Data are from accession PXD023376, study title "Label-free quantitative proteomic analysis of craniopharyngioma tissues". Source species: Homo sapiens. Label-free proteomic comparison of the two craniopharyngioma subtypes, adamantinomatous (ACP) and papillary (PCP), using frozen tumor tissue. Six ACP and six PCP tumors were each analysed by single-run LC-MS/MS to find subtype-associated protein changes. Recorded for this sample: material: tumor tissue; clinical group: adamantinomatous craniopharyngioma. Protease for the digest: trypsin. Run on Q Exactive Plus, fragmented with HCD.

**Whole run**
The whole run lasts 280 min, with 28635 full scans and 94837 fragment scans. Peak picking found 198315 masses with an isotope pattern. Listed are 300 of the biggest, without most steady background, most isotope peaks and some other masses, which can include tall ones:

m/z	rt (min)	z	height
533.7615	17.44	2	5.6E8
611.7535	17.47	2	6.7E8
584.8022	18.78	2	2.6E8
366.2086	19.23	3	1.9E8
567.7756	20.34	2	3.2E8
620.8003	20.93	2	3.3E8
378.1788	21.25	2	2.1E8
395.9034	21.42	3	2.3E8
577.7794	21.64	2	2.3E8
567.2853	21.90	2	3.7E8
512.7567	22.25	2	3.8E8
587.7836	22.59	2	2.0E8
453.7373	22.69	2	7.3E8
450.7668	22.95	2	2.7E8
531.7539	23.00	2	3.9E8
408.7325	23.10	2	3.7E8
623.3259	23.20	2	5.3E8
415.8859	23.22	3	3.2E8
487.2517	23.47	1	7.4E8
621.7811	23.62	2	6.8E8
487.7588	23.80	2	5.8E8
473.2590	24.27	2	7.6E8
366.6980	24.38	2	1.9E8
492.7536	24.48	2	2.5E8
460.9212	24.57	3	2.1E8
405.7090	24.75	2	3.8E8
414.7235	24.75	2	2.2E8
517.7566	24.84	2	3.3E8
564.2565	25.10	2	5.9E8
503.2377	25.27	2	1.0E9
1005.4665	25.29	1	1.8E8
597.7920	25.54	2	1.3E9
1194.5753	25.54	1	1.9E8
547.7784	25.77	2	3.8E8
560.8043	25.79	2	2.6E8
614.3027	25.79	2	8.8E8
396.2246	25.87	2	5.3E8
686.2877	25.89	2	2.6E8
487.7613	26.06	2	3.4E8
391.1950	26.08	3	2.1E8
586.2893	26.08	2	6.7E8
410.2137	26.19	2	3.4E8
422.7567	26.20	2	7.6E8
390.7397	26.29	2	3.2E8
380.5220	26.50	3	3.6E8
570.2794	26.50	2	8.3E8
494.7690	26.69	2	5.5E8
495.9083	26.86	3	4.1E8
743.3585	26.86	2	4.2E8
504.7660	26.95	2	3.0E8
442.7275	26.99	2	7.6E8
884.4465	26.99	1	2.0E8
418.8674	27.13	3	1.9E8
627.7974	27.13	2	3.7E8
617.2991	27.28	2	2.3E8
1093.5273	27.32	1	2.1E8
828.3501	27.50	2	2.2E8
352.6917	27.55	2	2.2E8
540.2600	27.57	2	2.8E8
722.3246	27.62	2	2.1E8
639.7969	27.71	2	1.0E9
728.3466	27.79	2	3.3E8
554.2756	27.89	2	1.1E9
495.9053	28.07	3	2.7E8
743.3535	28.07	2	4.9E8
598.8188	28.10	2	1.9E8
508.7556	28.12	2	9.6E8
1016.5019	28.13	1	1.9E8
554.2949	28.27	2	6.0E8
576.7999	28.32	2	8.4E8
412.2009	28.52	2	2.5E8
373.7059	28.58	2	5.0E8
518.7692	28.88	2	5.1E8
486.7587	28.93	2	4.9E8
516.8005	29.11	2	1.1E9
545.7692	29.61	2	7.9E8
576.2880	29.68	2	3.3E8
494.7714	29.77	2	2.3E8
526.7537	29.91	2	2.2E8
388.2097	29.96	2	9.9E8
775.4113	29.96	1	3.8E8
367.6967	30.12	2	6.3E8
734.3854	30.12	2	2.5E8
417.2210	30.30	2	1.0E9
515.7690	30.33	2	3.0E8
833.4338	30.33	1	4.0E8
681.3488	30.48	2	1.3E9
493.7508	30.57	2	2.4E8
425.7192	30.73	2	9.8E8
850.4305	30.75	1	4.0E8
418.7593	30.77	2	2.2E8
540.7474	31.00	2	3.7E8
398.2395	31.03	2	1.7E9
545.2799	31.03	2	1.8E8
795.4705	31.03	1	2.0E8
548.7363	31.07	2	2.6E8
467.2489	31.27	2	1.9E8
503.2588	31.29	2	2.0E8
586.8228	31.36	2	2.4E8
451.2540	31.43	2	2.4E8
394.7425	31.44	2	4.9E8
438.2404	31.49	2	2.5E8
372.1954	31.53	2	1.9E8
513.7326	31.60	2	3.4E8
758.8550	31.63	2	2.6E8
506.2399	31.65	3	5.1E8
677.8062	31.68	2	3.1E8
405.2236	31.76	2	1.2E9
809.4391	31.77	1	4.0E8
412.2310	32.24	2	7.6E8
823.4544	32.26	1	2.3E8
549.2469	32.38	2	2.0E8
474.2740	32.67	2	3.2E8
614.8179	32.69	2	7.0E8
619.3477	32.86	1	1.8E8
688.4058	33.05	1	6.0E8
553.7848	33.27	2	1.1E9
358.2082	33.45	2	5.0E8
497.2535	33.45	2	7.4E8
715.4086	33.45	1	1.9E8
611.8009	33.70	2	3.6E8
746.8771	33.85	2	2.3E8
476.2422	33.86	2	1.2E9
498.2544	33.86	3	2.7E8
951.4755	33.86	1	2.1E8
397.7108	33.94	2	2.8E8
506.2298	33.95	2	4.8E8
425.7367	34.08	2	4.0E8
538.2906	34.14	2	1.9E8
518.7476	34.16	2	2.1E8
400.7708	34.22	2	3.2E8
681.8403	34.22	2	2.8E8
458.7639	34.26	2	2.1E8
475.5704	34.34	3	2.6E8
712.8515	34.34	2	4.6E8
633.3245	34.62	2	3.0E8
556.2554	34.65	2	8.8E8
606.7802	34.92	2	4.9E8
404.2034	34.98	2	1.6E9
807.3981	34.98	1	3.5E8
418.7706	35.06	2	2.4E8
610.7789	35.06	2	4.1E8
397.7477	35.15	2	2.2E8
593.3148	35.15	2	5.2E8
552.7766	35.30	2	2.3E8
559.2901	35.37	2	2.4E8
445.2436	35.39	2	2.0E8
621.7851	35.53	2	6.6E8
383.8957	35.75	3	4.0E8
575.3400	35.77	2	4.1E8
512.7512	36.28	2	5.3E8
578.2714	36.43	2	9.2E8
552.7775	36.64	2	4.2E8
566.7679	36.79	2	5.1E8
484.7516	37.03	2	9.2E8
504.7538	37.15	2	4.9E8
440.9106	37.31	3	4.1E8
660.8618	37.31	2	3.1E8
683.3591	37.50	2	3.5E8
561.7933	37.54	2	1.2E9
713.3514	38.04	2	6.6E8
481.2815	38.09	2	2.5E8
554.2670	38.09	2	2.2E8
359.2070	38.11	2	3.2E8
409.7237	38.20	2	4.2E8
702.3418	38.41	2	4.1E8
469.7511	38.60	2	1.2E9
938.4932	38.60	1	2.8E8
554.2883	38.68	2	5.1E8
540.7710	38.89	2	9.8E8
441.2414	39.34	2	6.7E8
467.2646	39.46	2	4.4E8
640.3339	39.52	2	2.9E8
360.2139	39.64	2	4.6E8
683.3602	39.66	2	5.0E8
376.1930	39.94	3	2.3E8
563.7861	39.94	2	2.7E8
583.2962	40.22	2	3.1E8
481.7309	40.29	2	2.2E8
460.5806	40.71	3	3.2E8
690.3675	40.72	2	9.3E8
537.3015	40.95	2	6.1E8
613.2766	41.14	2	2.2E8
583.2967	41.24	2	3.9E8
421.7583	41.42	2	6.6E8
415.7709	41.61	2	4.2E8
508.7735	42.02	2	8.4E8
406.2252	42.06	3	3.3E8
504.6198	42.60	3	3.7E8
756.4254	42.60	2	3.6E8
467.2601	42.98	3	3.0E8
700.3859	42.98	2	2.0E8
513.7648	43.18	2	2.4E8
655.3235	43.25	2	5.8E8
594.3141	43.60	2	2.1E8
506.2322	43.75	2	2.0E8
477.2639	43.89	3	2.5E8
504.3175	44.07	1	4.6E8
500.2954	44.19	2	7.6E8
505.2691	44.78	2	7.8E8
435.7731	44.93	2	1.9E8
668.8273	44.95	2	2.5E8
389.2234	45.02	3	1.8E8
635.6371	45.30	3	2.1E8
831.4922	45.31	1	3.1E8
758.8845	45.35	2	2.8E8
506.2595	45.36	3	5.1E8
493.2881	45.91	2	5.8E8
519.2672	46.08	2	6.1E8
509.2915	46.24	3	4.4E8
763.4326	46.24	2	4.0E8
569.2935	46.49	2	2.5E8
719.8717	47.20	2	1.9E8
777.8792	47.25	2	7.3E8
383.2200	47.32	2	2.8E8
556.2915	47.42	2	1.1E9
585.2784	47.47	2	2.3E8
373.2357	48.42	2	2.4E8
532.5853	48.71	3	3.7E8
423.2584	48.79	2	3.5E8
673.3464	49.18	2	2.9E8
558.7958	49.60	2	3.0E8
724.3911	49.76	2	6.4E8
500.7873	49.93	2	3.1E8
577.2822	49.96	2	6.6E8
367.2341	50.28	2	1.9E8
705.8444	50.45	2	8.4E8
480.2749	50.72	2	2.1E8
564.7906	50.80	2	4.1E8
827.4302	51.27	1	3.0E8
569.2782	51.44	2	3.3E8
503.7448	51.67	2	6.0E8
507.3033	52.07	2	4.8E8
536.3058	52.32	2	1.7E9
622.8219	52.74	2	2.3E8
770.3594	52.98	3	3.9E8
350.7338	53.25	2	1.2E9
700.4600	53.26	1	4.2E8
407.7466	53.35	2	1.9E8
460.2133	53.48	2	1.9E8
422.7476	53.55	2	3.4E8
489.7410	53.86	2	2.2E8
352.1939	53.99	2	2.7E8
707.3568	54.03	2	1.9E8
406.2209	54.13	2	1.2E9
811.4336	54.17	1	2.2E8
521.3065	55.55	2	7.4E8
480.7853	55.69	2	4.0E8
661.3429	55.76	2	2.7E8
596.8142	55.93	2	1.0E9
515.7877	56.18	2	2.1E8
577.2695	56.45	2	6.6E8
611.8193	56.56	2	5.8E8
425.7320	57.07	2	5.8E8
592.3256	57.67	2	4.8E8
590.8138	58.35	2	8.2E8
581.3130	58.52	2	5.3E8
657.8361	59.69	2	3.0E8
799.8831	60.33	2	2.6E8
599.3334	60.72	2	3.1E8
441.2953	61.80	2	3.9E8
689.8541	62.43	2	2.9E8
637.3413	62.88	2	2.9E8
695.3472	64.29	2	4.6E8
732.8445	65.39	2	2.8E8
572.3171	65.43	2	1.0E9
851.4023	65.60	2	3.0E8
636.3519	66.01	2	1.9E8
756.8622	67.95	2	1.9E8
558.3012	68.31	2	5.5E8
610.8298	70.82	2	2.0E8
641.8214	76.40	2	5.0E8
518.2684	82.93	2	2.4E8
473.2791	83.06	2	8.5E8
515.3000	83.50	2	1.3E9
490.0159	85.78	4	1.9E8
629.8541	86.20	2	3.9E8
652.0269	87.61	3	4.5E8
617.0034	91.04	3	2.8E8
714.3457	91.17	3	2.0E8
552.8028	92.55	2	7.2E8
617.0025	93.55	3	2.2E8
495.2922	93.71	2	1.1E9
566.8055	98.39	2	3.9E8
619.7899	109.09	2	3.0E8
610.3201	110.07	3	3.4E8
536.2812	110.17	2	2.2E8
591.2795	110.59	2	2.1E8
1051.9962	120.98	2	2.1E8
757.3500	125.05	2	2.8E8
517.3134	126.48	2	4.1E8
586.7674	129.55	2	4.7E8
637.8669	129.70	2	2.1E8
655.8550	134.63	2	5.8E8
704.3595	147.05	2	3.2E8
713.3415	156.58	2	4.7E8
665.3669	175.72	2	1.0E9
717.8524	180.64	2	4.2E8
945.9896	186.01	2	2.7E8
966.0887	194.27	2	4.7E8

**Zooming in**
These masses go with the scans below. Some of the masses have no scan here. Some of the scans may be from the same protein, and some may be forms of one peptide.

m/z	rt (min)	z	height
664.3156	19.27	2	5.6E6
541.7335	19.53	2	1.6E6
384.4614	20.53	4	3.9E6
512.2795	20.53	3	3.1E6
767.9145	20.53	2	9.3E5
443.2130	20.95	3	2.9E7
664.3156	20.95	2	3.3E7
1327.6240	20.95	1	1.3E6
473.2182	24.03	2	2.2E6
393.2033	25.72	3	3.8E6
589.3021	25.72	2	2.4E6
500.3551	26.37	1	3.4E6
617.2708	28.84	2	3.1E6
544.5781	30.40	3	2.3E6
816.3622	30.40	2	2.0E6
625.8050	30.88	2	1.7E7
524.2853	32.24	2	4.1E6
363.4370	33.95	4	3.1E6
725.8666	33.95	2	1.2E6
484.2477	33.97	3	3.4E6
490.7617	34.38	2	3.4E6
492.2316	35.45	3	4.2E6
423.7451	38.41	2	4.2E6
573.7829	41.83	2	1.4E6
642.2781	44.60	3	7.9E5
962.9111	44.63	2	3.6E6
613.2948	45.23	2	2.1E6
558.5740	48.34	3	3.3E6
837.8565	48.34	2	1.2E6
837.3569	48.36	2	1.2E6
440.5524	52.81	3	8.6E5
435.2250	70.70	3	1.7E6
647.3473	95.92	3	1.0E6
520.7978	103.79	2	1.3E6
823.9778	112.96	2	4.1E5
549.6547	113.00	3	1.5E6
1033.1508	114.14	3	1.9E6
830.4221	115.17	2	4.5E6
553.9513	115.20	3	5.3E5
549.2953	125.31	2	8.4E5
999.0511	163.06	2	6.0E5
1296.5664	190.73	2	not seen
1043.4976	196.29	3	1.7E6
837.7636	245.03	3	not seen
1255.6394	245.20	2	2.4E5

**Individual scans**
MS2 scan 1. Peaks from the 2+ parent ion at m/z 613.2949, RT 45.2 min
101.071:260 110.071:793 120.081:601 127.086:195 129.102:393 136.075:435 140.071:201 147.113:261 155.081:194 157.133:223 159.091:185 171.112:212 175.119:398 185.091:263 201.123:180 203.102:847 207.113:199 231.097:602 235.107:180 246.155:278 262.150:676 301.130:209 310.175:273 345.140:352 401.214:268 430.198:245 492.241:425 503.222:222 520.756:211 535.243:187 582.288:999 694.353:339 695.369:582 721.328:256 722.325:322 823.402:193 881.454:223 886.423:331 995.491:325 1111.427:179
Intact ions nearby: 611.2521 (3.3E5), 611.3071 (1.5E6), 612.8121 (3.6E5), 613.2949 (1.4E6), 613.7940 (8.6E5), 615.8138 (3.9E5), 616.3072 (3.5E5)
Top candidate: TENWIGSQYK (confidence 0.99)
Source protein: Ferroxidase HEPHL1 (HEPHL1, Q6MZM0)
What each peak is: 147.113 -> y1 +K; 310.175 -> y2 +Y; 582.288 -> y5 +GSQ; 695.369 -> y6 +I; 881.454 -> y7 +W; 995.491 -> y8 +N; 231.097 -> b2 +TE; 345.140 -> b3 +N; 129.102 -> y1-H2O; 203.102 -> a2; 101.071 -> Imm-Q; 136.075 -> Imm-Y; 159.091 -> Imm-W

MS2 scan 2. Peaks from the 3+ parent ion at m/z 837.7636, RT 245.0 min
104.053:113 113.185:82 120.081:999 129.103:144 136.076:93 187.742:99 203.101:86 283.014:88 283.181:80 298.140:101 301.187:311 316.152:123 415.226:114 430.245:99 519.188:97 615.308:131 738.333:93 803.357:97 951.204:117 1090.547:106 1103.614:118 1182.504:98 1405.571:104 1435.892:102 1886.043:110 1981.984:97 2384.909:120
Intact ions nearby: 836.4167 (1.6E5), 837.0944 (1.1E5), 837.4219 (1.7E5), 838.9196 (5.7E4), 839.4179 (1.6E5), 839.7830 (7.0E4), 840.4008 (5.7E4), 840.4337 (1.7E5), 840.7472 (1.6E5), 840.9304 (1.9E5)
Top candidate: TDVVNLFPATFLTTEMIAENPGK selected as M+3 (confidence 0.60); else another sequence or form (confidence 0.40)
Source protein: Ferroxidase HEPHL1 (HEPHL1, Q6MZM0), if the peptide is right
What each peak is: 301.187 -> y3 +PGK; 615.308 -> y6 +AEN; 316.152 -> b3 +TDV; 415.226 -> b4 +V; 129.103 -> y1-H2O; 298.140 -> b3-H2O; 203.101 -> internal-TT; 104.053 -> Imm-M; 120.081 -> Imm-F

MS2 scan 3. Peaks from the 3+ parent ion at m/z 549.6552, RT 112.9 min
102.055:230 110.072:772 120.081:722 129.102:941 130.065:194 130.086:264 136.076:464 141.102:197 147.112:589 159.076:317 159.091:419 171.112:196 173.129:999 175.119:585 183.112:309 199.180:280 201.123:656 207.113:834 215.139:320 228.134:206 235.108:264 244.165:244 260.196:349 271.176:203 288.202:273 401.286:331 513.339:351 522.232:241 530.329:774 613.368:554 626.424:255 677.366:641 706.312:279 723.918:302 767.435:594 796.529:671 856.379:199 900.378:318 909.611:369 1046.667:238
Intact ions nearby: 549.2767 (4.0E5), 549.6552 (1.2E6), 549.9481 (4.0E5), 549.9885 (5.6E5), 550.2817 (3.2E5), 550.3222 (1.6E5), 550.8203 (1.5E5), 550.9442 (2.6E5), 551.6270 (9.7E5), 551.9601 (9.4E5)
Top candidate: LSAEEAHLGILGPVIK (confidence 0.99)
Source protein: Ferroxidase HEPHL1 (HEPHL1, Q6MZM0)
What each peak is: 147.112 -> y1 +K; 260.196 -> y2 +I; 513.339 -> y5 +GPV; 626.424 -> y6 +L; 796.529 -> y8 +GI; 909.611 -> y9 +L; 1046.667 -> y10 +H; 723.918 -> y14²⁺; 767.435 -> y15²⁺ +S; 201.123 -> b2 +LS; 129.102 -> y1-H2O; 130.086 -> y1-NH3; 183.112 -> b2-H2O; 173.129 -> a2; 244.165 -> a3; 159.076 -> internal-SA; 171.112 -> internal-LG; 102.055 -> Imm-E; 110.072 -> Imm-H

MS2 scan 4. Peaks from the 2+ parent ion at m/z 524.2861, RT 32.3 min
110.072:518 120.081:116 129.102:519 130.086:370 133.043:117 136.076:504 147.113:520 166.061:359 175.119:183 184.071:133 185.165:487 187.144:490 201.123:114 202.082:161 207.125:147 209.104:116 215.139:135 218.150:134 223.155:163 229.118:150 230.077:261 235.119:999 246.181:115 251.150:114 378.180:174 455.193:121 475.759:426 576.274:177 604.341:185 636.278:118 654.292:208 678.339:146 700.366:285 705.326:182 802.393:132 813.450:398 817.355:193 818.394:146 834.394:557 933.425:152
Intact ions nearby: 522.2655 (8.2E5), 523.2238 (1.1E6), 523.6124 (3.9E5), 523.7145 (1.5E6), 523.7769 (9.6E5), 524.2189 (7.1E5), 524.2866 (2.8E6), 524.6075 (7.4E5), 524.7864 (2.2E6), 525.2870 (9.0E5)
Top candidate: PHIYGYAVK (confidence 0.99)
Source protein: Thiol S-methyltransferase TMT1A (TMT1A, Q9H8H3)
What each peak is: 147.113 -> y1 +K; 246.181 -> y2 +V; 700.366 -> y6; 813.450 -> y7 +I; 475.759 -> y8²⁺ +H; 235.119 -> b2 +PH; 802.393 -> b7; 129.102 -> y1-H2O; 130.086 -> y1-NH3; 207.125 -> a2; 223.155 -> internal-HI-CO; 251.150 -> internal-HI; 455.193 -> internal-YGYA; 110.072 -> Imm-H; 136.076 -> Imm-Y

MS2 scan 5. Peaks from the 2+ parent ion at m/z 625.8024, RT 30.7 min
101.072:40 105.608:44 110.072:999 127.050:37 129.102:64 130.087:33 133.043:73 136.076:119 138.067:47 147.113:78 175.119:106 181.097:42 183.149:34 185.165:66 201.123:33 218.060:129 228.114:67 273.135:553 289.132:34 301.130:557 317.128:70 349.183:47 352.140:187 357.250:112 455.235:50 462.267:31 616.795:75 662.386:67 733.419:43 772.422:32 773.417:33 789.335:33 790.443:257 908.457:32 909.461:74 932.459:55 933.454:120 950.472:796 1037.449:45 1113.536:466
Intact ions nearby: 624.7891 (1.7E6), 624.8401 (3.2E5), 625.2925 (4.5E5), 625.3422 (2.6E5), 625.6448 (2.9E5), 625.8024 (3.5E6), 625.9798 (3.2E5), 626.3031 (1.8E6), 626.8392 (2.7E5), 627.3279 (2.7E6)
Top candidate: HYC(+57.02)GASLISSR (confidence 0.99)
Source protein: Transmembrane protease serine 11B (TMPRSS11B, Q86T26)
What each peak is: 175.119 -> y1 +R; 349.183 -> y3 +SS; 462.267 -> y4 +I; 662.386 -> y6 +SL; 733.419 -> y7 +A; 790.443 -> y8 +G; 950.472 -> y9 +C(+57.02); 1113.536 -> y10 +Y; 301.130 -> b2 +HY; 789.335 -> b7; 773.417 -> y8-NH3; 932.459 -> y9-H2O; 933.454 -> y9-NH3; 273.135 -> a2; 616.795 -> precursor-H2O²⁺; 201.123 -> internal-SL; 218.060 -> internal-C(+57.02)G; 110.072 -> Imm-H; 133.043 -> Imm-C(cam); 136.076 -> Imm-Y

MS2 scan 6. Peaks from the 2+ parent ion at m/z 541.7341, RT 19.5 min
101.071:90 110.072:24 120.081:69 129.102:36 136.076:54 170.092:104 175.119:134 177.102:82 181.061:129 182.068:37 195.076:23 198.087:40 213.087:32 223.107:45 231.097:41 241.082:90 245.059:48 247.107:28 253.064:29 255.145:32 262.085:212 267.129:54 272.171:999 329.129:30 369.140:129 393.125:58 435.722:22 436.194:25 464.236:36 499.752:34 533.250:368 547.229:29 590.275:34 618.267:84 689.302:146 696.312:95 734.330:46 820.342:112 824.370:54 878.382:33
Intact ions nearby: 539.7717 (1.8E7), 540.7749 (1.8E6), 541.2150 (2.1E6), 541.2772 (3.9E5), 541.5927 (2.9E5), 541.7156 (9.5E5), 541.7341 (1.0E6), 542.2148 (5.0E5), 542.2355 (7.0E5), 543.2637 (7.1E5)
Top candidate: EEQYPC(+57.02)TR (confidence 0.99)
Source protein: Microfibrillar-associated protein 2 (MFAP2, P55001)
What each peak is: 175.119 -> y1 +R; 436.194 -> y3 +C(+57.02)T; 533.250 -> y4 +P; 267.129 -> y4²⁺; 696.312 -> y5 +Y; 824.370 -> y6 +Q; 241.082 -> b2-H2O; 369.140 -> b3-H2O; 231.097 -> a2; 101.071 -> Imm-Q; 136.076 -> Imm-Y
Likely co-fragmented peptide: NMM(+15.99)AAC(+57.02)DPR (2+), giving 272.171 -> y2; 393.125 -> b3; 547.229 -> y4; 618.267 -> y5; 689.302 -> y6

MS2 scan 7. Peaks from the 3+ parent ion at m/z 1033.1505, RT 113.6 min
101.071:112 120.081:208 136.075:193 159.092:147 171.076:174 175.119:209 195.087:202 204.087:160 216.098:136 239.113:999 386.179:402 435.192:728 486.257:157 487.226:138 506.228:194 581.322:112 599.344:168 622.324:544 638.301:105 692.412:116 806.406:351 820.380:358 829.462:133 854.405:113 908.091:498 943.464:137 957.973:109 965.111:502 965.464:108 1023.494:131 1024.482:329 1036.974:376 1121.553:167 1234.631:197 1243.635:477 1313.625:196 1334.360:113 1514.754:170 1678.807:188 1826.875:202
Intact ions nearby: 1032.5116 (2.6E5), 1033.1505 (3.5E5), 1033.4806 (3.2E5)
Top candidate: unknown

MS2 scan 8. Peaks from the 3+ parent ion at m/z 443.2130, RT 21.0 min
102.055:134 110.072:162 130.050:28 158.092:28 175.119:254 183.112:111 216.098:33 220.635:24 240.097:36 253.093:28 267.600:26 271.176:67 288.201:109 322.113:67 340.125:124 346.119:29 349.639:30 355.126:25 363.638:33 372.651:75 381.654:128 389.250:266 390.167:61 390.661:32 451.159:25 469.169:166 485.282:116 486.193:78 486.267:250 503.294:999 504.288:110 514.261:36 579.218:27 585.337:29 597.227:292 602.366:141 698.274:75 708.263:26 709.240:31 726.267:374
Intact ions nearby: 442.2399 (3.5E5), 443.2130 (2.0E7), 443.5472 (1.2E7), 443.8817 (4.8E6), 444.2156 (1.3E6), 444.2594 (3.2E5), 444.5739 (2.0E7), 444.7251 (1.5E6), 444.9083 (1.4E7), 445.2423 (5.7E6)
Top candidate: SNHEEEVNTLR (confidence 0.99)
What each peak is: 175.119 -> y1 +R; 288.201 -> y2 +L; 389.250 -> y3 +T; 503.294 -> y4 +N; 602.366 -> y5 +V; 597.227 -> b5; 726.267 -> b6 +E; 363.638 -> b6²⁺; 158.092 -> y1-NH3; 271.176 -> y2-NH3; 485.282 -> y4-H2O; 486.267 -> y4-NH3; 585.337 -> y5-NH3; 322.113 -> b3-NH3; 451.159 -> b4-NH3; 579.218 -> b5-H2O; 708.263 -> b6-H2O; 709.240 -> b6-NH3; 355.126 -> b6-NH3²⁺; 698.274 -> a6; 216.098 -> internal-NT; 102.055 -> Imm-E; 110.072 -> Imm-H

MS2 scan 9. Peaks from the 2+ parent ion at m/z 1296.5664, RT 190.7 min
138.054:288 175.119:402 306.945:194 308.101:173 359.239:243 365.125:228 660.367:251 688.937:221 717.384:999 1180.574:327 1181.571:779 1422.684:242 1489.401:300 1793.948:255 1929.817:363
Top candidate: C(+57.02)FGPSIC(+57.02)C(+57.02)ADELGC(+57.02)FVGTAEALR selected as M+2 (confidence 0.90)
Source protein: Vasopressin-neurophysin 2-copeptin (AVP, P01185)
What each peak is: 175.119 -> y1 +R; 359.239 -> y3 +AL; 660.367 -> y6 +TAE; 717.384 -> y7 +G; 1180.574 -> y11; 1422.684 -> y13 +EL; 308.101 -> b2 +C(+57.02)F; 365.125 -> b3 +G; 1181.571 -> y11 13C

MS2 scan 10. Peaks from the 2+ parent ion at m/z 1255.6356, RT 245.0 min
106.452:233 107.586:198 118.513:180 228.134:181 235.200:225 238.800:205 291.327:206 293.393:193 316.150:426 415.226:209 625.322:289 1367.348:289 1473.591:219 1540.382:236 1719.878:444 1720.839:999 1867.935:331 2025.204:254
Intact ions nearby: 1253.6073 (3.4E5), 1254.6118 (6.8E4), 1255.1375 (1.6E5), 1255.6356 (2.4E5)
Top candidate: TDVVNLFPATFLTTEMIAENPGK selected as M+2 (confidence 0.25); else TDVVN(+0.98)LFPATFLTTEMIAENPGK selected as M+1 (confidence 0.20); else TDVVNLFPATFLTTEMIAEN(+0.98)PGK selected as M+1 (confidence 0.10); else another sequence or form (confidence 0.45)
The extra dalton could be deamidation or an isotope peak.
Source protein: Ferroxidase HEPHL1 (HEPHL1, Q6MZM0), if the peptide is right
What each peak is (top candidate): 1719.878 -> y16; 316.150 -> b3 +TDV; 415.226 -> b4 +V; 625.322 -> b6-NH3

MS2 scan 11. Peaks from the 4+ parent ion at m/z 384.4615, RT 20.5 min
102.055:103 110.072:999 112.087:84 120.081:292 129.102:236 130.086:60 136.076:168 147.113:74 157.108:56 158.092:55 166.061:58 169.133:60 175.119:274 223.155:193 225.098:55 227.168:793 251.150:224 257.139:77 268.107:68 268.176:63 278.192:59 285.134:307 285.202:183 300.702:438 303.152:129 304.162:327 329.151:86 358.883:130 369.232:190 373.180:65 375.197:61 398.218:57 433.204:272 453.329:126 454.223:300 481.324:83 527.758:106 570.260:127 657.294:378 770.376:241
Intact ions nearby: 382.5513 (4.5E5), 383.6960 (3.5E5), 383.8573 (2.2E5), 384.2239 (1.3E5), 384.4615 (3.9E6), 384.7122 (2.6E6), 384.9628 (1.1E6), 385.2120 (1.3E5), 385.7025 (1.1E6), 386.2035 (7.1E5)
Top candidate: RKPVFHLSHEER (confidence 0.99)
Source protein: Solute carrier family 53 member 1 (XPR1, Q9UBH6)
What each peak is: 175.119 -> y1 +R; 304.162 -> y2 +E; 433.204 -> y3 +E; 570.260 -> y4 +H; 657.294 -> y5 +S; 329.151 -> y5²⁺; 770.376 -> y6 +L; 454.223 -> y7²⁺ +H; 303.152 -> y7³⁺; 527.758 -> y8²⁺ +F; 285.202 -> b2 +RK; 481.324 -> b4 +PV; 157.108 -> y1-H2O; 158.092 -> y1-NH3; 268.176 -> b2-NH3; 453.329 -> a4; 223.155 -> internal-HL-CO; 225.098 -> internal-SH; 251.150 -> internal-HL; 257.139 -> internal-FH-CO; 285.134 -> internal-FH; 398.218 -> internal-FHL; 102.055 -> Imm-E; 110.072 -> Imm-H; 112.087 -> Imm-R-NH3; 120.081 -> Imm-F

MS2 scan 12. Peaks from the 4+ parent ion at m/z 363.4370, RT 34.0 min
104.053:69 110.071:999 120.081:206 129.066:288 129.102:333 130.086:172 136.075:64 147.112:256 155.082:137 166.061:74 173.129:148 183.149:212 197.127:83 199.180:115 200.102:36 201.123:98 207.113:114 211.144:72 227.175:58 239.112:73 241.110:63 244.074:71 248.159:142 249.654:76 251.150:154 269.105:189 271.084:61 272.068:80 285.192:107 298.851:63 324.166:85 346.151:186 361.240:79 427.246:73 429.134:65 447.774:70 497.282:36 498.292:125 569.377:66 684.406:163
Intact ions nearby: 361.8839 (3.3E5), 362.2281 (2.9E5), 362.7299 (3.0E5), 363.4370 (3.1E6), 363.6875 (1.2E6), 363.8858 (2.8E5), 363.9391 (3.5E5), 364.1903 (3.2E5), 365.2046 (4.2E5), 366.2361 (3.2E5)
Top candidate: QC(+57.02)MHPLSVHLTK (confidence 0.99)
Source protein: Latent-transforming growth factor beta-binding protein 1 (LTBP1, Q14766)
What each peak is: 147.112 -> y1 +K; 248.159 -> y2 +T; 361.240 -> y3 +L; 249.654 -> y4²⁺ +H; 684.406 -> y6 +SV; 447.774 -> y8²⁺ +PL; 298.851 -> y8³⁺; 129.102 -> y1-H2O; 130.086 -> y1-NH3; 271.084 -> b2-H2O; 272.068 -> b2-NH3; 173.129 -> internal-LS-CO; 183.149 -> internal-PL-CO; 201.123 -> internal-LS; 211.144 -> internal-PL; 241.110 -> internal-MH-CO; 251.150 -> internal-HL; 269.105 -> internal-MH; 324.166 -> internal-SVH; 429.134 -> internal-C(+57.02)MH; 104.053 -> Imm-M; 110.071 -> Imm-H

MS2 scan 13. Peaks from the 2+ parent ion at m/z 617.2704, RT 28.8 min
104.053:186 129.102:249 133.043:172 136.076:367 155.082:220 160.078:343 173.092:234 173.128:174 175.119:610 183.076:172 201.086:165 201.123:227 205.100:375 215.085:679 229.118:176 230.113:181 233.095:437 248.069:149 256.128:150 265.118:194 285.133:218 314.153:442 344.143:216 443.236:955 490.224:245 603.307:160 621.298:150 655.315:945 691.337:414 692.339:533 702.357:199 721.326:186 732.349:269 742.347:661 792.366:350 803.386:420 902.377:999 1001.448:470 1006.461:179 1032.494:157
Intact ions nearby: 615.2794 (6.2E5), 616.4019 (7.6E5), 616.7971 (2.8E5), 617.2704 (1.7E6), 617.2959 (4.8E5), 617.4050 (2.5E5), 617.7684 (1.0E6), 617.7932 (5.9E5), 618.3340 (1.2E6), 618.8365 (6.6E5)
Top candidate: MTVC(+57.02)SPDGPGGR (confidence 0.99)
Source protein: Tumor-associated calcium signal transducer 2 (TACSTD2, P09758)
What each peak is: 175.119 -> y1 +R; 443.236 -> y5; 655.315 -> y7 +PD; 742.347 -> y8 +S; 902.377 -> y9 +C(+57.02); 1001.448 -> y10 +V; 233.095 -> b2 +MT; 215.085 -> b2-H2O; 314.153 -> b3-H2O; 205.100 -> a2; 155.082 -> internal-GP; 173.128 -> internal-TV-CO; 201.123 -> internal-TV; 248.069 -> internal-C(+57.02)S; 104.053 -> Imm-M; 133.043 -> Imm-C(cam)

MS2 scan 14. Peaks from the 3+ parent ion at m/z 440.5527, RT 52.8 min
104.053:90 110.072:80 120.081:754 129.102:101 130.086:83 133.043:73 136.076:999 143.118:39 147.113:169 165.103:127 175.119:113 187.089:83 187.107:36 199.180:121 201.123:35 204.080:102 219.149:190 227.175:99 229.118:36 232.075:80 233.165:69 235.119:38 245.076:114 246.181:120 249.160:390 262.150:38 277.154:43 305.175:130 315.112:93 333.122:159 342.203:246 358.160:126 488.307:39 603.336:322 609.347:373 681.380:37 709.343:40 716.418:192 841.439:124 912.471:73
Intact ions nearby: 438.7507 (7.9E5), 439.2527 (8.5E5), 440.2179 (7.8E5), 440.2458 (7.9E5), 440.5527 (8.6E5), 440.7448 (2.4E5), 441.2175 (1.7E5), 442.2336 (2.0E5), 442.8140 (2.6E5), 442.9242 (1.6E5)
Top candidate: VFC(+57.02)ATMPHLSR selected as M+1 (confidence 0.99)
Source protein: Ferroxidase HEPHL1 (HEPHL1, Q6MZM0)
What each peak is: 175.119 -> y1 +R; 262.150 -> y2 +S; 609.347 -> y5 +PHL; 305.175 -> y5²⁺; 841.439 -> y7 +TM; 912.471 -> y8 +A; 219.149 -> a2; 315.112 -> internal-C(+57.02)AT-H2O; 333.122 -> internal-C(+57.02)AT; 104.053 -> Imm-M; 110.072 -> Imm-H; 120.081 -> Imm-F; 133.043 -> Imm-C(cam)

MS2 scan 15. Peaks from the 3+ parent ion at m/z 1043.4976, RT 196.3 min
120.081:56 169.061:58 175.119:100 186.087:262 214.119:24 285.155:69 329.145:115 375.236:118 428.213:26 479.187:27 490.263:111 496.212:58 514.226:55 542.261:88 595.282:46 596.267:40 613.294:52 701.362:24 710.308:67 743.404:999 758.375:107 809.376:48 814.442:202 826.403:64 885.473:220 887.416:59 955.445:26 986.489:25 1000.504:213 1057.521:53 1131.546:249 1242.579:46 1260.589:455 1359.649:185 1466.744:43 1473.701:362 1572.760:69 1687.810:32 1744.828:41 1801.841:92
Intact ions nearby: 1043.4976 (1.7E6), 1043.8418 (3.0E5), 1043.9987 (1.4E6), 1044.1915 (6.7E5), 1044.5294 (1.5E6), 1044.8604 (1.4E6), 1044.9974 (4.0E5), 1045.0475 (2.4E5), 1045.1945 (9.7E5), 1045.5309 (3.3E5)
Top candidate: ANPVFDYQLYFQEPGVAEAELEQN(+0.98)LSR (confidence 0.65); else another sequence or form (confidence 0.35)
Source protein: Bifunctional epoxide hydrolase 2 (EPHX2, P34913), if the peptide is right
What each peak is: 175.119 -> y1 +R; 375.236 -> y3 +LS; 490.263 -> y4 +N(+0.98); 595.282 -> y10²⁺; 186.087 -> b2 +AN; 169.061 -> b2-NH3; 120.081 -> Imm-F

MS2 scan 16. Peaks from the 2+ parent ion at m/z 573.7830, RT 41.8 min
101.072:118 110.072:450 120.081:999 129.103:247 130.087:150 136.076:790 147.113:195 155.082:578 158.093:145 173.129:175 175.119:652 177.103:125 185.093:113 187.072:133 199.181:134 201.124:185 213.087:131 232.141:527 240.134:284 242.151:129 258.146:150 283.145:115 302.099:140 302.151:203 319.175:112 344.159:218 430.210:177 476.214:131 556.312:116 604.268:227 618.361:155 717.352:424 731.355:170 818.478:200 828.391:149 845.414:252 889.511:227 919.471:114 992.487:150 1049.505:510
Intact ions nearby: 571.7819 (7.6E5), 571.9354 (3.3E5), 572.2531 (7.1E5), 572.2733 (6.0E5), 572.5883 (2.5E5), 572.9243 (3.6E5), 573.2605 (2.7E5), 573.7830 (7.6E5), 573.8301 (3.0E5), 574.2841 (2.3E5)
Top candidate: PGFQLQEDGR (confidence 0.99)
Source protein: Multiple epidermal growth factor-like domains protein 6 (MEGF6, O75095)
What each peak is: 175.119 -> y1 +R; 232.141 -> y2 +G; 476.214 -> y4 +ED; 604.268 -> y5 +Q; 717.352 -> y6 +L; 845.414 -> y7 +Q; 992.487 -> y8 +F; 1049.505 -> y9 +G; 155.082 -> b2 +PG; 302.151 -> b3 +F; 430.210 -> b4 +Q; 158.093 -> y1-NH3; 828.391 -> y7-NH3; 242.151 -> internal-QL; 302.099 -> internal-EDG; 101.072 -> Imm-Q; 120.081 -> Imm-F

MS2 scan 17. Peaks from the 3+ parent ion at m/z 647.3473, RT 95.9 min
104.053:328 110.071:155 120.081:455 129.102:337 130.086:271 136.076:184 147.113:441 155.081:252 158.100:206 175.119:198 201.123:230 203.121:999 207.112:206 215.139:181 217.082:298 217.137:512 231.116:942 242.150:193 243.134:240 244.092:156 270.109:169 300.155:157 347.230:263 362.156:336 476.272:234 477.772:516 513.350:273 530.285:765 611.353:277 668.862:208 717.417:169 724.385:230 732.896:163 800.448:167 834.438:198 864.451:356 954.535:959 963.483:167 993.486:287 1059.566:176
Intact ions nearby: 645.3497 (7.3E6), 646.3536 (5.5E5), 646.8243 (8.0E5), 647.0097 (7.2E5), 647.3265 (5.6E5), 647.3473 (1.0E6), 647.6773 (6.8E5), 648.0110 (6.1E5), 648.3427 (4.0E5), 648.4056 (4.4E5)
Top candidate: none found

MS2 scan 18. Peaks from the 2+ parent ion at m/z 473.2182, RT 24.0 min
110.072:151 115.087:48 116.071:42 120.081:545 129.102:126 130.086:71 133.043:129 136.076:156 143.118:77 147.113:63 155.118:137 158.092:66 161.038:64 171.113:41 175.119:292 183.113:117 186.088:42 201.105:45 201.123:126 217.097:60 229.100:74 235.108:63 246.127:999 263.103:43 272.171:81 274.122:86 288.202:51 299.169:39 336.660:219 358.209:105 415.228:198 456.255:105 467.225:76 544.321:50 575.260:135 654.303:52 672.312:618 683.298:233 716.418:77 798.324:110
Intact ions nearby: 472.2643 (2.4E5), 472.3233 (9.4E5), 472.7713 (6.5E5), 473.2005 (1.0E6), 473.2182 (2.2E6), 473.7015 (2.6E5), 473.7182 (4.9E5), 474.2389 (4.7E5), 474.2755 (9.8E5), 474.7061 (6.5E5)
Top candidate: C(+57.02)LPC(+57.02)GPGGK (confidence 0.99)
Source protein: Vasopressin-neurophysin 2-copeptin (AVP, P01185) (or a close relative)
What each peak is: 147.113 -> y1 +K; 358.209 -> y4 +PGG; 415.228 -> y5 +G; 575.260 -> y6 +C(+57.02); 672.312 -> y7 +P; 336.660 -> y7²⁺; 274.122 -> b2 +C(+57.02)L; 129.102 -> y1-H2O; 130.086 -> y1-NH3; 133.043 -> a1; 246.127 -> a2

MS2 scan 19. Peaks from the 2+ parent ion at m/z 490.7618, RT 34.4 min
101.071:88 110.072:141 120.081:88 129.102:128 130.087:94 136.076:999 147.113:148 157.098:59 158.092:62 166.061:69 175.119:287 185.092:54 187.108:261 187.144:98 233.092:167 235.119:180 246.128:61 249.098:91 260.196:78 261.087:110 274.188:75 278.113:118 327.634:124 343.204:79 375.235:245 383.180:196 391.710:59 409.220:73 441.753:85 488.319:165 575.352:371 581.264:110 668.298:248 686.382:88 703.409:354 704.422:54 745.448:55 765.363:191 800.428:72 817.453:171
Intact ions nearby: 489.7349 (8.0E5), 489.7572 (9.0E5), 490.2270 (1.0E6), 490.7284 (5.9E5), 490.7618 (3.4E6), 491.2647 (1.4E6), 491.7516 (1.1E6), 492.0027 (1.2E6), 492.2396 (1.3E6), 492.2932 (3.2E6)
Top candidate: YNQSISLR (confidence 0.99)
Source protein: Solute carrier family 53 member 1 (XPR1, Q9UBH6)
What each peak is: 175.119 -> y1 +R; 375.235 -> y3 +SL; 488.319 -> y4 +I; 575.352 -> y5 +S; 703.409 -> y6 +Q; 817.453 -> y7 +N; 278.113 -> b2 +YN; 158.092 -> y1-NH3; 686.382 -> y6-NH3; 343.204 -> y6-H2O²⁺; 800.428 -> y7-NH3; 261.087 -> b2-NH3; 101.071 -> Imm-Q; 136.076 -> Imm-Y

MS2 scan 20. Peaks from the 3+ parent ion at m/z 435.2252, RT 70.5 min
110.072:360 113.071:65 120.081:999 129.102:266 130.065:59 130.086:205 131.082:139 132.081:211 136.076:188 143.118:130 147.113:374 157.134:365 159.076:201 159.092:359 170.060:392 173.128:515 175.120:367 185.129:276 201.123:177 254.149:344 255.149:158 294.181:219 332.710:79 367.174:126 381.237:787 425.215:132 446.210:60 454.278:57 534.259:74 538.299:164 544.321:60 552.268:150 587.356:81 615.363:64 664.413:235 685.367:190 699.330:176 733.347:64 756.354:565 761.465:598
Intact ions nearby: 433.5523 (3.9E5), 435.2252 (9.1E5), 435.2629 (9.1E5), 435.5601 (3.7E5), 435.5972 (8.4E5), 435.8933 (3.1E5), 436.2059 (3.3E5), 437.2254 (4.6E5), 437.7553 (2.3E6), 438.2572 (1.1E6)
Top candidate: WLLSAAHC(+57.02)FAK (confidence 0.90)
Source protein: Transmembrane protease serine 11B (TMPRSS11B, Q86T26)
What each peak is: 147.113 -> y1 +K; 733.347 -> y6; 367.174 -> y6²⁺; 446.210 -> y8²⁺ +SA; 129.102 -> y1-H2O; 130.086 -> y1-NH3; 201.123 -> y2-NH3; 110.072 -> Imm-H; 120.081 -> Imm-F; 159.092 -> Imm-W

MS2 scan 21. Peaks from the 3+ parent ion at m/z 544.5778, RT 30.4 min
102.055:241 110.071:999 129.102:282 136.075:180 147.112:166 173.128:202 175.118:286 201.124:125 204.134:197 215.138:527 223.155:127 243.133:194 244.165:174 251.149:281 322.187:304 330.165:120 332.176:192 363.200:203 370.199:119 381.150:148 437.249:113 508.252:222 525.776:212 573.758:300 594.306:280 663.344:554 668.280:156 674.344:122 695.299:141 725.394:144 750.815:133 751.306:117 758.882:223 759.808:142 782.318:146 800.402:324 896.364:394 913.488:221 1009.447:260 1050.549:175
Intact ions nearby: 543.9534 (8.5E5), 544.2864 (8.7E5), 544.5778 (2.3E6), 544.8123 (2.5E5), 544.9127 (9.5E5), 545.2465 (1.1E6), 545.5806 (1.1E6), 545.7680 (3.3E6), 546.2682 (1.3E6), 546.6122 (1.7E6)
Top candidate: LENEHLNNC(+57.02)GEFR (confidence 0.99)
Source protein: Solute carrier family 53 member 1 (XPR1, Q9UBH6)
What each peak is: 175.118 -> y1 +R; 322.187 -> y2 +F; 508.252 -> y4 +GE; 668.280 -> y5 +C(+57.02); 782.318 -> y6 +N; 896.364 -> y7 +N; 1009.447 -> y8 +L; 573.758 -> y9²⁺ +H; 695.299 -> y11²⁺ +NE; 243.133 -> b2 +LE; 750.815 -> y12-H2O²⁺; 751.306 -> y12-NH3²⁺; 215.138 -> a2; 223.155 -> internal-HL-CO; 251.149 -> internal-HL; 381.150 -> internal-NEH; 102.055 -> Imm-E; 110.071 -> Imm-H

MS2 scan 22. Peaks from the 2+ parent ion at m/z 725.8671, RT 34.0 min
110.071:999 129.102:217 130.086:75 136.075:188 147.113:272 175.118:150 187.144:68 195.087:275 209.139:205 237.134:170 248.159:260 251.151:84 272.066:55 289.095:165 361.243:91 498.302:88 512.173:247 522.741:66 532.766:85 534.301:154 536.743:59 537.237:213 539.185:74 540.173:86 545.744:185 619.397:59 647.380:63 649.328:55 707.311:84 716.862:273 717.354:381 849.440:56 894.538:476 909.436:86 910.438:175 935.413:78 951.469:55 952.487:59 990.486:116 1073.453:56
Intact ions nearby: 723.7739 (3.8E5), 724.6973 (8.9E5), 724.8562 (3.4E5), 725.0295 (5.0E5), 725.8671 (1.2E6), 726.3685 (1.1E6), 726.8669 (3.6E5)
The same neutral mass as scan 12, in a different charge state and at about the same time. Recurring here: that scan's y1, y2 and y3.
Top candidate: QC(+57.02)MHPLSVHLTK (confidence 0.99)
Source protein: Latent-transforming growth factor beta-binding protein 1 (LTBP1, Q14766)
What each peak is: 147.113 -> y1 +K; 248.159 -> y2 +T; 361.243 -> y3 +L; 498.302 -> y4 +H; 894.538 -> y8; 289.095 -> b2 +QC(+57.02); 545.744 -> b9²⁺; 129.102 -> y1-H2O; 130.086 -> y1-NH3; 272.066 -> b2-NH3; 539.185 -> b4-H2O; 935.413 -> b8-H2O; 1073.453 -> b9-NH3; 536.743 -> b9-H2O²⁺; 537.237 -> b9-NH3²⁺; 716.862 -> precursor-H2O²⁺; 717.354 -> precursor-NH3²⁺; 209.139 -> internal-VH-CO; 237.134 -> internal-VH; 251.151 -> internal-HL; 534.301 -> internal-PLSVH; 647.380 -> internal-PLSVHL; 110.071 -> Imm-H

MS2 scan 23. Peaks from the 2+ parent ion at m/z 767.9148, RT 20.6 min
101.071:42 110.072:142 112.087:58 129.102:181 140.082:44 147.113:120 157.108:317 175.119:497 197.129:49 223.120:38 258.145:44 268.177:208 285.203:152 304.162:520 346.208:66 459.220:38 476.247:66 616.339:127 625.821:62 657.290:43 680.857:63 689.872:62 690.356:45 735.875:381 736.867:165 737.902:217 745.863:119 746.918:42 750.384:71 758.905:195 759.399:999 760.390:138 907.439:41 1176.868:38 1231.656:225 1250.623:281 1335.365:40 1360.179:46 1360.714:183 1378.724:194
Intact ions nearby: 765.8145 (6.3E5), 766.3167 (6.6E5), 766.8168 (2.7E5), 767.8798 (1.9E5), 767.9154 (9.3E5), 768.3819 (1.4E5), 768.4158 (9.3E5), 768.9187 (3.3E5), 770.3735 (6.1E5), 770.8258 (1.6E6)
The same neutral mass as scan 11, in a different charge state and at about the same time. The peaks in common include that scan's b2, y1, y2 and y5.
Top candidate: RKPVFHLSHEER (confidence 0.99)
Source protein: Solute carrier family 53 member 1 (XPR1, Q9UBH6)
What each peak is: 175.119 -> y1 +R; 304.162 -> y2 +E; 657.290 -> y5 +SHE; 907.439 -> y7 +HL; 1250.623 -> y10 +PVF; 625.821 -> y10²⁺; 1378.724 -> y11 +K; 689.872 -> y11²⁺; 285.203 -> b2 +RK; 1231.656 -> b10; 616.339 -> b10²⁺; 1360.714 -> b11 +E; 680.857 -> b11²⁺; 157.108 -> y1-H2O; 268.177 -> b2-NH3; 758.905 -> precursor-H2O²⁺; 759.399 -> precursor-NH3²⁺; 197.129 -> internal-PV; 110.072 -> Imm-H; 112.087 -> Imm-R-NH3

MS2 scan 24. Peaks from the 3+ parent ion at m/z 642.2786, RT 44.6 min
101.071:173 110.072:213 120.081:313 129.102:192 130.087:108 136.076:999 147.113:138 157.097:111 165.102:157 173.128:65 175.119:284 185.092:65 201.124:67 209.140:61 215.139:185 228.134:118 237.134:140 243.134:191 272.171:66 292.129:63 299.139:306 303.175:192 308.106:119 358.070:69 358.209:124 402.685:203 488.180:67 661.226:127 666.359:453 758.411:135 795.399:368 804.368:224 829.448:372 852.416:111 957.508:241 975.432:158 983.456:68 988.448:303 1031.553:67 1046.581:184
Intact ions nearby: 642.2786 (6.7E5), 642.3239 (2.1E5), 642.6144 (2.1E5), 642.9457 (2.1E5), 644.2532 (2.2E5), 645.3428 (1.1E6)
Top candidate: C(+57.02)QEENYLPSPC(+57.02)QSGQK (confidence 0.90)
Source protein: Vasopressin-neurophysin 2-copeptin (AVP, P01185) (or a close relative)
What each peak is: 147.113 -> y1 +K; 804.368 -> y7; 402.685 -> y7²⁺; 988.448 -> y9 +PS; 661.226 -> b5; 129.102 -> y1-H2O; 130.087 -> y1-NH3; 101.071 -> Imm-Q; 136.076 -> Imm-Y

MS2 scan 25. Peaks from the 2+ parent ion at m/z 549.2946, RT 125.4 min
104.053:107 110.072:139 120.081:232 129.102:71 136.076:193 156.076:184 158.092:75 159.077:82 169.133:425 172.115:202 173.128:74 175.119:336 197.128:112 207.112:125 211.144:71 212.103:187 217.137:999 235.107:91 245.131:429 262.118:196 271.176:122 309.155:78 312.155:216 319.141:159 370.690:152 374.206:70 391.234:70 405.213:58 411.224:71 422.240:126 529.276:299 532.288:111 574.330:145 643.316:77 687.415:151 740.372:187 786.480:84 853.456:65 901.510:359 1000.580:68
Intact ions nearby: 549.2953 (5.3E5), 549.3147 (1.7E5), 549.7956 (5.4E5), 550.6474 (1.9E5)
Top candidate: MILPNPLYH (confidence 0.99)
Source protein: Medium-chain acyl-CoA ligase ACSF2, mitochondrial (ACSF2, Q96CM8)
What each peak is: 156.076 -> y1 +H; 319.141 -> y2 +Y; 529.276 -> y4 +PL; 643.316 -> y5 +N; 740.372 -> y6 +P; 370.690 -> y6²⁺; 853.456 -> y7 +L; 245.131 -> b2 +MI; 217.137 -> a2; 211.144 -> internal-LP; 212.103 -> internal-PN; 309.155 -> internal-PNP; 374.206 -> internal-PLY; 422.240 -> internal-LPNP; 104.053 -> Imm-M; 110.072 -> Imm-H; 136.076 -> Imm-Y

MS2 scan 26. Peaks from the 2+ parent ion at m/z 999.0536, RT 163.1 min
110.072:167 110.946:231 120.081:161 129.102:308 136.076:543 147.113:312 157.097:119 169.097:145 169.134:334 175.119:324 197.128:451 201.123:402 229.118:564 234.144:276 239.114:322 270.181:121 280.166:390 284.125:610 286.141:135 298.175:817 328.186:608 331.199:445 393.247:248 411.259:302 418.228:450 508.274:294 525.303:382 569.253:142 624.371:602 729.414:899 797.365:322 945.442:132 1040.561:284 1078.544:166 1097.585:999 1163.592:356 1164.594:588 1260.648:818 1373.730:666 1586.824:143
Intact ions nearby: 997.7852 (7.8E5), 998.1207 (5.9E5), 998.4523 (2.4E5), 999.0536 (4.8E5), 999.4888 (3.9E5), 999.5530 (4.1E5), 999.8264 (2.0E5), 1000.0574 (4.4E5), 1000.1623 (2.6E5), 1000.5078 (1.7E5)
Top candidate: PVTLNVLYGPDVPTISPSK (confidence 0.99)
Source protein: Cell adhesion molecule CEACAM6 (CEACAM6, P40199)
What each peak is: 147.113 -> y1 +K; 234.144 -> y2 +S; 331.199 -> y3 +P; 418.228 -> y4 +S; 729.414 -> y7 +PTI; 1040.561 -> y10 +PDV; 1097.585 -> y11 +G; 1260.648 -> y12 +Y; 1373.730 -> y13 +L; 197.128 -> b2 +PV; 298.175 -> b3 +T; 411.259 -> b4 +L; 525.303 -> b5 +N; 624.371 -> b6 +V; 129.102 -> y1-H2O; 280.166 -> b3-H2O; 393.247 -> b4-H2O; 508.274 -> b5-NH3; 169.134 -> a2; 270.181 -> a3; 201.123 -> internal-VT; 136.076 -> Imm-Y

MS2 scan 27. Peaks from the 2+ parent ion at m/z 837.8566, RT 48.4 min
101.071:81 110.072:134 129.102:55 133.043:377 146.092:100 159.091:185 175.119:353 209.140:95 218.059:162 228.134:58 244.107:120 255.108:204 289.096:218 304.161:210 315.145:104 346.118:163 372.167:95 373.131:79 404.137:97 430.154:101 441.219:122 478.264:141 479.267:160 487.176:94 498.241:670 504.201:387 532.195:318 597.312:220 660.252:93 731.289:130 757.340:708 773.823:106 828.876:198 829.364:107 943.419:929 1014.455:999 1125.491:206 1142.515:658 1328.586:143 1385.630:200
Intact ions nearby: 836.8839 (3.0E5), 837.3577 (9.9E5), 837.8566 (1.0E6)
Top candidate: AGC(+57.02)GWQAWC(+57.02)VGHER selected as M+1 (confidence 0.99)
Source protein: Multiple epidermal growth factor-like domains protein 6 (MEGF6, O75095)
What each peak is: 175.119 -> y1 +R; 304.161 -> y2 +E; 441.219 -> y3 +H; 498.241 -> y4 +G; 597.312 -> y5 +V; 757.340 -> y6 +C(+57.02); 943.419 -> y7 +W; 1014.455 -> y8 +A; 1142.515 -> y9 +Q; 1328.586 -> y10 +W; 289.096 -> b3 +AGC(+57.02); 346.118 -> b4 +G; 532.195 -> b5 +W; 660.252 -> b6 +Q; 731.289 -> b7 +A; 1125.491 -> y9-NH3; 101.071 -> a2; 504.201 -> a5; 218.059 -> internal-GC(+57.02); 244.107 -> internal-GW; 315.145 -> internal-WQ; 372.167 -> internal-GWQ; 404.137 -> internal-C(+57.02)GW; 110.072 -> Imm-H; 133.043 -> Imm-C(cam); 159.091 -> Imm-W

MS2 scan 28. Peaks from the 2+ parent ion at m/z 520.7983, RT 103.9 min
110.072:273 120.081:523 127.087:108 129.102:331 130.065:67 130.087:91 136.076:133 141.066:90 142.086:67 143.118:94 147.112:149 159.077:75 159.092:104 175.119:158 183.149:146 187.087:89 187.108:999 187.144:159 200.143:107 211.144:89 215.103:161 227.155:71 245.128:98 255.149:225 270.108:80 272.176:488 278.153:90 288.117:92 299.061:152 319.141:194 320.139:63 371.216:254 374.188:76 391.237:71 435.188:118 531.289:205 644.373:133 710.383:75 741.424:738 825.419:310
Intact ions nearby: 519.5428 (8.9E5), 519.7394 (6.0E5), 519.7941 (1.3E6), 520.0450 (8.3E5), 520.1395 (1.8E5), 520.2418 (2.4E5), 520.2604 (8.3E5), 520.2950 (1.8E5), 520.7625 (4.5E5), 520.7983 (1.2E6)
Top candidate: WIPLINER (confidence 0.98)
Source protein: Mitochondrial Rho GTPase 1 (RHOT1, Q8IXI2)
What each peak is: 175.119 -> y1 +R; 531.289 -> y4 +INE; 644.373 -> y5 +L; 741.424 -> y6 +P; 371.216 -> y6²⁺; 272.176 -> a2; 159.092 -> Imm-W

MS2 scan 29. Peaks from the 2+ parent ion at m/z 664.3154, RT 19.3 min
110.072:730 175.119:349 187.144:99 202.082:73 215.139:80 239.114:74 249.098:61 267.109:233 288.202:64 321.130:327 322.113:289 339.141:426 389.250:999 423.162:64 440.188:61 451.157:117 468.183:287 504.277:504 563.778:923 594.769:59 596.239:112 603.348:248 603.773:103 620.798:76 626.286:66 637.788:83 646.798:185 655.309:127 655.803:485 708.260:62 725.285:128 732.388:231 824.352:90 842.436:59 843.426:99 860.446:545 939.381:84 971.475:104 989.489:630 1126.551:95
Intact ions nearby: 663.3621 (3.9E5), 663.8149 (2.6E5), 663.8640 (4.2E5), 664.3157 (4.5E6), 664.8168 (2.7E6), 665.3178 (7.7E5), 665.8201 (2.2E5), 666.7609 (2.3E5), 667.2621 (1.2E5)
Same neutral mass as scan 8, at another charge, but 2 min earlier. The peaks in common include that scan's y1, y2 and y3.
Top candidate: SNHEEEVNTLR (confidence 0.99)
What each peak is: 175.119 -> y1 +R; 288.202 -> y2 +L; 389.250 -> y3 +T; 860.446 -> y7; 989.489 -> y8 +E; 1126.551 -> y9 +H; 563.778 -> y9²⁺; 620.798 -> y10²⁺ +N; 202.082 -> b2 +SN; 339.141 -> b3 +H; 468.183 -> b4 +E; 939.381 -> b8; 842.436 -> y7-H2O; 843.426 -> y7-NH3; 971.475 -> y8-H2O; 321.130 -> b3-H2O; 322.113 -> b3-NH3; 451.157 -> b4-NH3; 708.260 -> b6-H2O; 440.188 -> a4; 655.309 -> precursor-H2O²⁺; 655.803 -> precursor-NH3²⁺; 187.144 -> internal-TL-CO; 215.139 -> internal-TL; 239.114 -> internal-HE-CO; 249.098 -> internal-HE-H2O; 267.109 -> internal-HE; 110.072 -> Imm-H

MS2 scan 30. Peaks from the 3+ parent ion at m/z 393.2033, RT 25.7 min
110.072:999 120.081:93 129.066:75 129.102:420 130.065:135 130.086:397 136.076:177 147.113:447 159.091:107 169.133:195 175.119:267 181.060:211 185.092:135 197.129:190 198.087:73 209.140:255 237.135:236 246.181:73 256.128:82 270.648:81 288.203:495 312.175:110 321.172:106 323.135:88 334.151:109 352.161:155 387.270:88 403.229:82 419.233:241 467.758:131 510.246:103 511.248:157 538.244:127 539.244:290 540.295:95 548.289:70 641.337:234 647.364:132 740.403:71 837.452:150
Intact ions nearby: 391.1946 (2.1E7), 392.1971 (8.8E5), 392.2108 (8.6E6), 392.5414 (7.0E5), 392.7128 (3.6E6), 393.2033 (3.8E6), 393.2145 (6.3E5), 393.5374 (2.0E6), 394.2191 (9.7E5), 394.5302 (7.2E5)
Top candidate: QDPPVTHDLR (confidence 0.99)
Source protein: DnaJ homolog subfamily B member 1 (DNAJB1, P25685)
What each peak is: 175.119 -> y1 +R; 288.203 -> y2 +L; 403.229 -> y3 +D; 270.648 -> y4²⁺ +H; 641.337 -> y5 +T; 321.172 -> y5²⁺; 740.403 -> y6 +V; 837.452 -> y7 +P; 419.233 -> y7²⁺; 467.758 -> y8²⁺ +P; 312.175 -> y8³⁺; 323.135 -> b3-H2O; 110.072 -> Imm-H

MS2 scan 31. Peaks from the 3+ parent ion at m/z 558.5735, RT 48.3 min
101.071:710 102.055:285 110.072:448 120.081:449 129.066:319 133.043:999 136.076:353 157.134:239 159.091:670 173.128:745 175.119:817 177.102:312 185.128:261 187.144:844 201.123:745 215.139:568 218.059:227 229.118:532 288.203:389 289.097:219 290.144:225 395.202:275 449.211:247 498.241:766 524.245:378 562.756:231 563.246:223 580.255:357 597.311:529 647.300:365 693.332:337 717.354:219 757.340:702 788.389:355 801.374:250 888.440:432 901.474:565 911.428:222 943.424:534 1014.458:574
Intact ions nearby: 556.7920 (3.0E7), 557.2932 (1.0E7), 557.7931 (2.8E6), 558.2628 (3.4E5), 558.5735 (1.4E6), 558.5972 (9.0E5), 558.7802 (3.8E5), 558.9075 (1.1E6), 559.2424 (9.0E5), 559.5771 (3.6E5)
Top candidate: AGC(+57.02)GWQAWC(+57.02)VGHER (confidence 0.99)
Source protein: Multiple epidermal growth factor-like domains protein 6 (MEGF6, O75095)
What each peak is: 175.119 -> y1 +R; 498.241 -> y4 +GHE; 597.311 -> y5 +V; 757.340 -> y6 +C(+57.02); 943.424 -> y7 +W; 1014.458 -> y8 +A; 129.066 -> b2 +AG; 289.097 -> b3 +C(+57.02); 562.756 -> y9-H2O²⁺; 563.246 -> y9-NH3²⁺; 101.071 -> a2; 102.055 -> Imm-E; 110.072 -> Imm-H; 133.043 -> Imm-C(cam); 159.091 -> Imm-W

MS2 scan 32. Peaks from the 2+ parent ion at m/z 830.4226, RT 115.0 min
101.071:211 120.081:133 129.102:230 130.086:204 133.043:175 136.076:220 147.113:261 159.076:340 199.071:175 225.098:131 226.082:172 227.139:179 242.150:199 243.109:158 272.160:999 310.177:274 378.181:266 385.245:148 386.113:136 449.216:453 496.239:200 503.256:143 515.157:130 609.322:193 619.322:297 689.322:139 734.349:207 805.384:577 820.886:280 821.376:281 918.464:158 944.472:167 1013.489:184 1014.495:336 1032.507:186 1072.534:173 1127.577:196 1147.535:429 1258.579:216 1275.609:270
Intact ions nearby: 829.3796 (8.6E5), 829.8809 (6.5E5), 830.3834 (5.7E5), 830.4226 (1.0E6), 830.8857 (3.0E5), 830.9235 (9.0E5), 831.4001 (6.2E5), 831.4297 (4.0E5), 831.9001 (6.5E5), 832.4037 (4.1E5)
Top candidate: SALLQDNIADAVAC(+57.02)AK (confidence 0.99)
Source protein: Lysozyme C (LYZ, P61626)
What each peak is: 147.113 -> y1 +K; 378.181 -> y3 +C(+57.02)A; 449.216 -> y4 +A; 619.322 -> y6 +AV; 734.349 -> y7 +D; 805.384 -> y8 +A; 918.464 -> y9 +I; 1032.507 -> y10 +N; 1147.535 -> y11 +D; 1275.609 -> y12 +Q; 159.076 -> b2 +SA; 272.160 -> b3 +L; 385.245 -> b4 +L; 129.102 -> y1-H2O; 130.086 -> y1-NH3; 1014.495 -> y10-H2O; 1258.579 -> y12-NH3; 242.150 -> internal-LQ; 101.071 -> Imm-Q; 133.043 -> Imm-C(cam)

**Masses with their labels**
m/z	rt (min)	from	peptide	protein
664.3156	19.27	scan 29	SNHEEEVNTLR	-
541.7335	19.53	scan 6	EEQYPC(+57.02)TR	MFAP2
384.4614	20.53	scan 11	RKPVFHLSHEER	XPR1
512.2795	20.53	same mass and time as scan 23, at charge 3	RKPVFHLSHEER	XPR1
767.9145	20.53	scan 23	RKPVFHLSHEER	XPR1
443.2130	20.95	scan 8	SNHEEEVNTLR	-
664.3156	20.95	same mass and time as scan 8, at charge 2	SNHEEEVNTLR	-
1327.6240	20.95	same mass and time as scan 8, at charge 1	SNHEEEVNTLR	-
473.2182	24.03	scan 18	C(+57.02)LPC(+57.02)GPGGK	AVP (or a close relative)
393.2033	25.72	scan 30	QDPPVTHDLR	DNAJB1
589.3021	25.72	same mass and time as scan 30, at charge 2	QDPPVTHDLR	DNAJB1
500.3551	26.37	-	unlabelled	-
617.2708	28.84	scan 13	MTVC(+57.02)SPDGPGGR	TACSTD2
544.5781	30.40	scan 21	LENEHLNNC(+57.02)GEFR	XPR1
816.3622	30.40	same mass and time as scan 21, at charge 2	LENEHLNNC(+57.02)GEFR	XPR1
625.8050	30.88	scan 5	HYC(+57.02)GASLISSR	TMPRSS11B
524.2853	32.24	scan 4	PHIYGYAVK	TMT1A
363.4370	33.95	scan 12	QC(+57.02)MHPLSVHLTK	LTBP1
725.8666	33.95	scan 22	QC(+57.02)MHPLSVHLTK	LTBP1
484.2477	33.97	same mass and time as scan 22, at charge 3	QC(+57.02)MHPLSVHLTK	LTBP1
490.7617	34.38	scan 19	YNQSISLR	XPR1
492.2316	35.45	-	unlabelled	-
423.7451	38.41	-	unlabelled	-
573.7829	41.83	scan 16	PGFQLQEDGR	MEGF6
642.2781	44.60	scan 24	C(+57.02)QEENYLPSPC(+57.02)QSGQK	AVP (or a close relative)
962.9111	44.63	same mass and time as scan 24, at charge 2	C(+57.02)QEENYLPSPC(+57.02)QSGQK	AVP (or a close relative)
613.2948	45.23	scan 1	TENWIGSQYK	HEPHL1
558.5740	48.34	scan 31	AGC(+57.02)GWQAWC(+57.02)VGHER	MEGF6
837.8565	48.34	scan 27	AGC(+57.02)GWQAWC(+57.02)VGHER selected as M+1	MEGF6
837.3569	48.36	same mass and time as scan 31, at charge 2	AGC(+57.02)GWQAWC(+57.02)VGHER	MEGF6
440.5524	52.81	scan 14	VFC(+57.02)ATMPHLSR selected as M+1	HEPHL1
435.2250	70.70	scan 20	WLLSAAHC(+57.02)FAK	TMPRSS11B
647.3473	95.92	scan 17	unlabelled	-
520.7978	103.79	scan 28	WIPLINER	RHOT1
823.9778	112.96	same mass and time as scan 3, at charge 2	LSAEEAHLGILGPVIK	HEPHL1
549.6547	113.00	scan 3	LSAEEAHLGILGPVIK	HEPHL1
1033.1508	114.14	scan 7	unlabelled	-
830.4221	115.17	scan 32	SALLQDNIADAVAC(+57.02)AK	LYZ
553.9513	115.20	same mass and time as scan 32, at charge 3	SALLQDNIADAVAC(+57.02)AK	LYZ
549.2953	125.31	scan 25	MILPNPLYH	ACSF2
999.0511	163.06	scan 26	PVTLNVLYGPDVPTISPSK	CEACAM6
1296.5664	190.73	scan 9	C(+57.02)FGPSIC(+57.02)C(+57.02)ADELGC(+57.02)FVGTAEALR selected as M+2	AVP
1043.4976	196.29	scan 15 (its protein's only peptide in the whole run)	ANPVFDYQLYFQEPGVAEAELEQN(+0.98)LSR (uncertain)	EPHX2, if the peptide is right (rests on one peptide)
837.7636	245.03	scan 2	TDVVNLFPATFLTTEMIAENPGK selected as M+3 (uncertain)	HEPHL1, if the peptide is right
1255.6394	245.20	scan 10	TDVVNLFPATFLTTEMIAENPGK selected as M+2 (only a guess)	HEPHL1, if the peptide is right

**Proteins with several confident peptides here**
- Scans 1, 3 and 14: 3 peptides of Ferroxidase HEPHL1 (HEPHL1, Q6MZM0). These scans cover residues 447-462, 698-708 and 774-783 of its 1159 residues. Scans 2 and 10 may belong here too.
- Scans 5 and 20: 2 peptides of Transmembrane protease serine 11B (TMPRSS11B, Q86T26). These scans cover residues 208-229 of its 416 residues.
- Scans 9, 18 and 24: 3 peptides of Vasopressin-neurophysin 2-copeptin (AVP, P01185). These scans cover residues 41-49 and 52-90 of its 164 residues. 2 of the peptides could also come from a close relative.
- Scans 11, 19, 21 and 23: 3 peptides of Solute carrier family 53 member 1 (XPR1, Q9UBH6). These scans cover residues 111-122, 612-624 and 663-670 of its 696 residues.
- Scans 16, 27 and 31: 2 peptides of Multiple epidermal growth factor-like domains protein 6 (MEGF6, O75095). These scans cover residues 75-88 and 231-240 of its 1541 residues.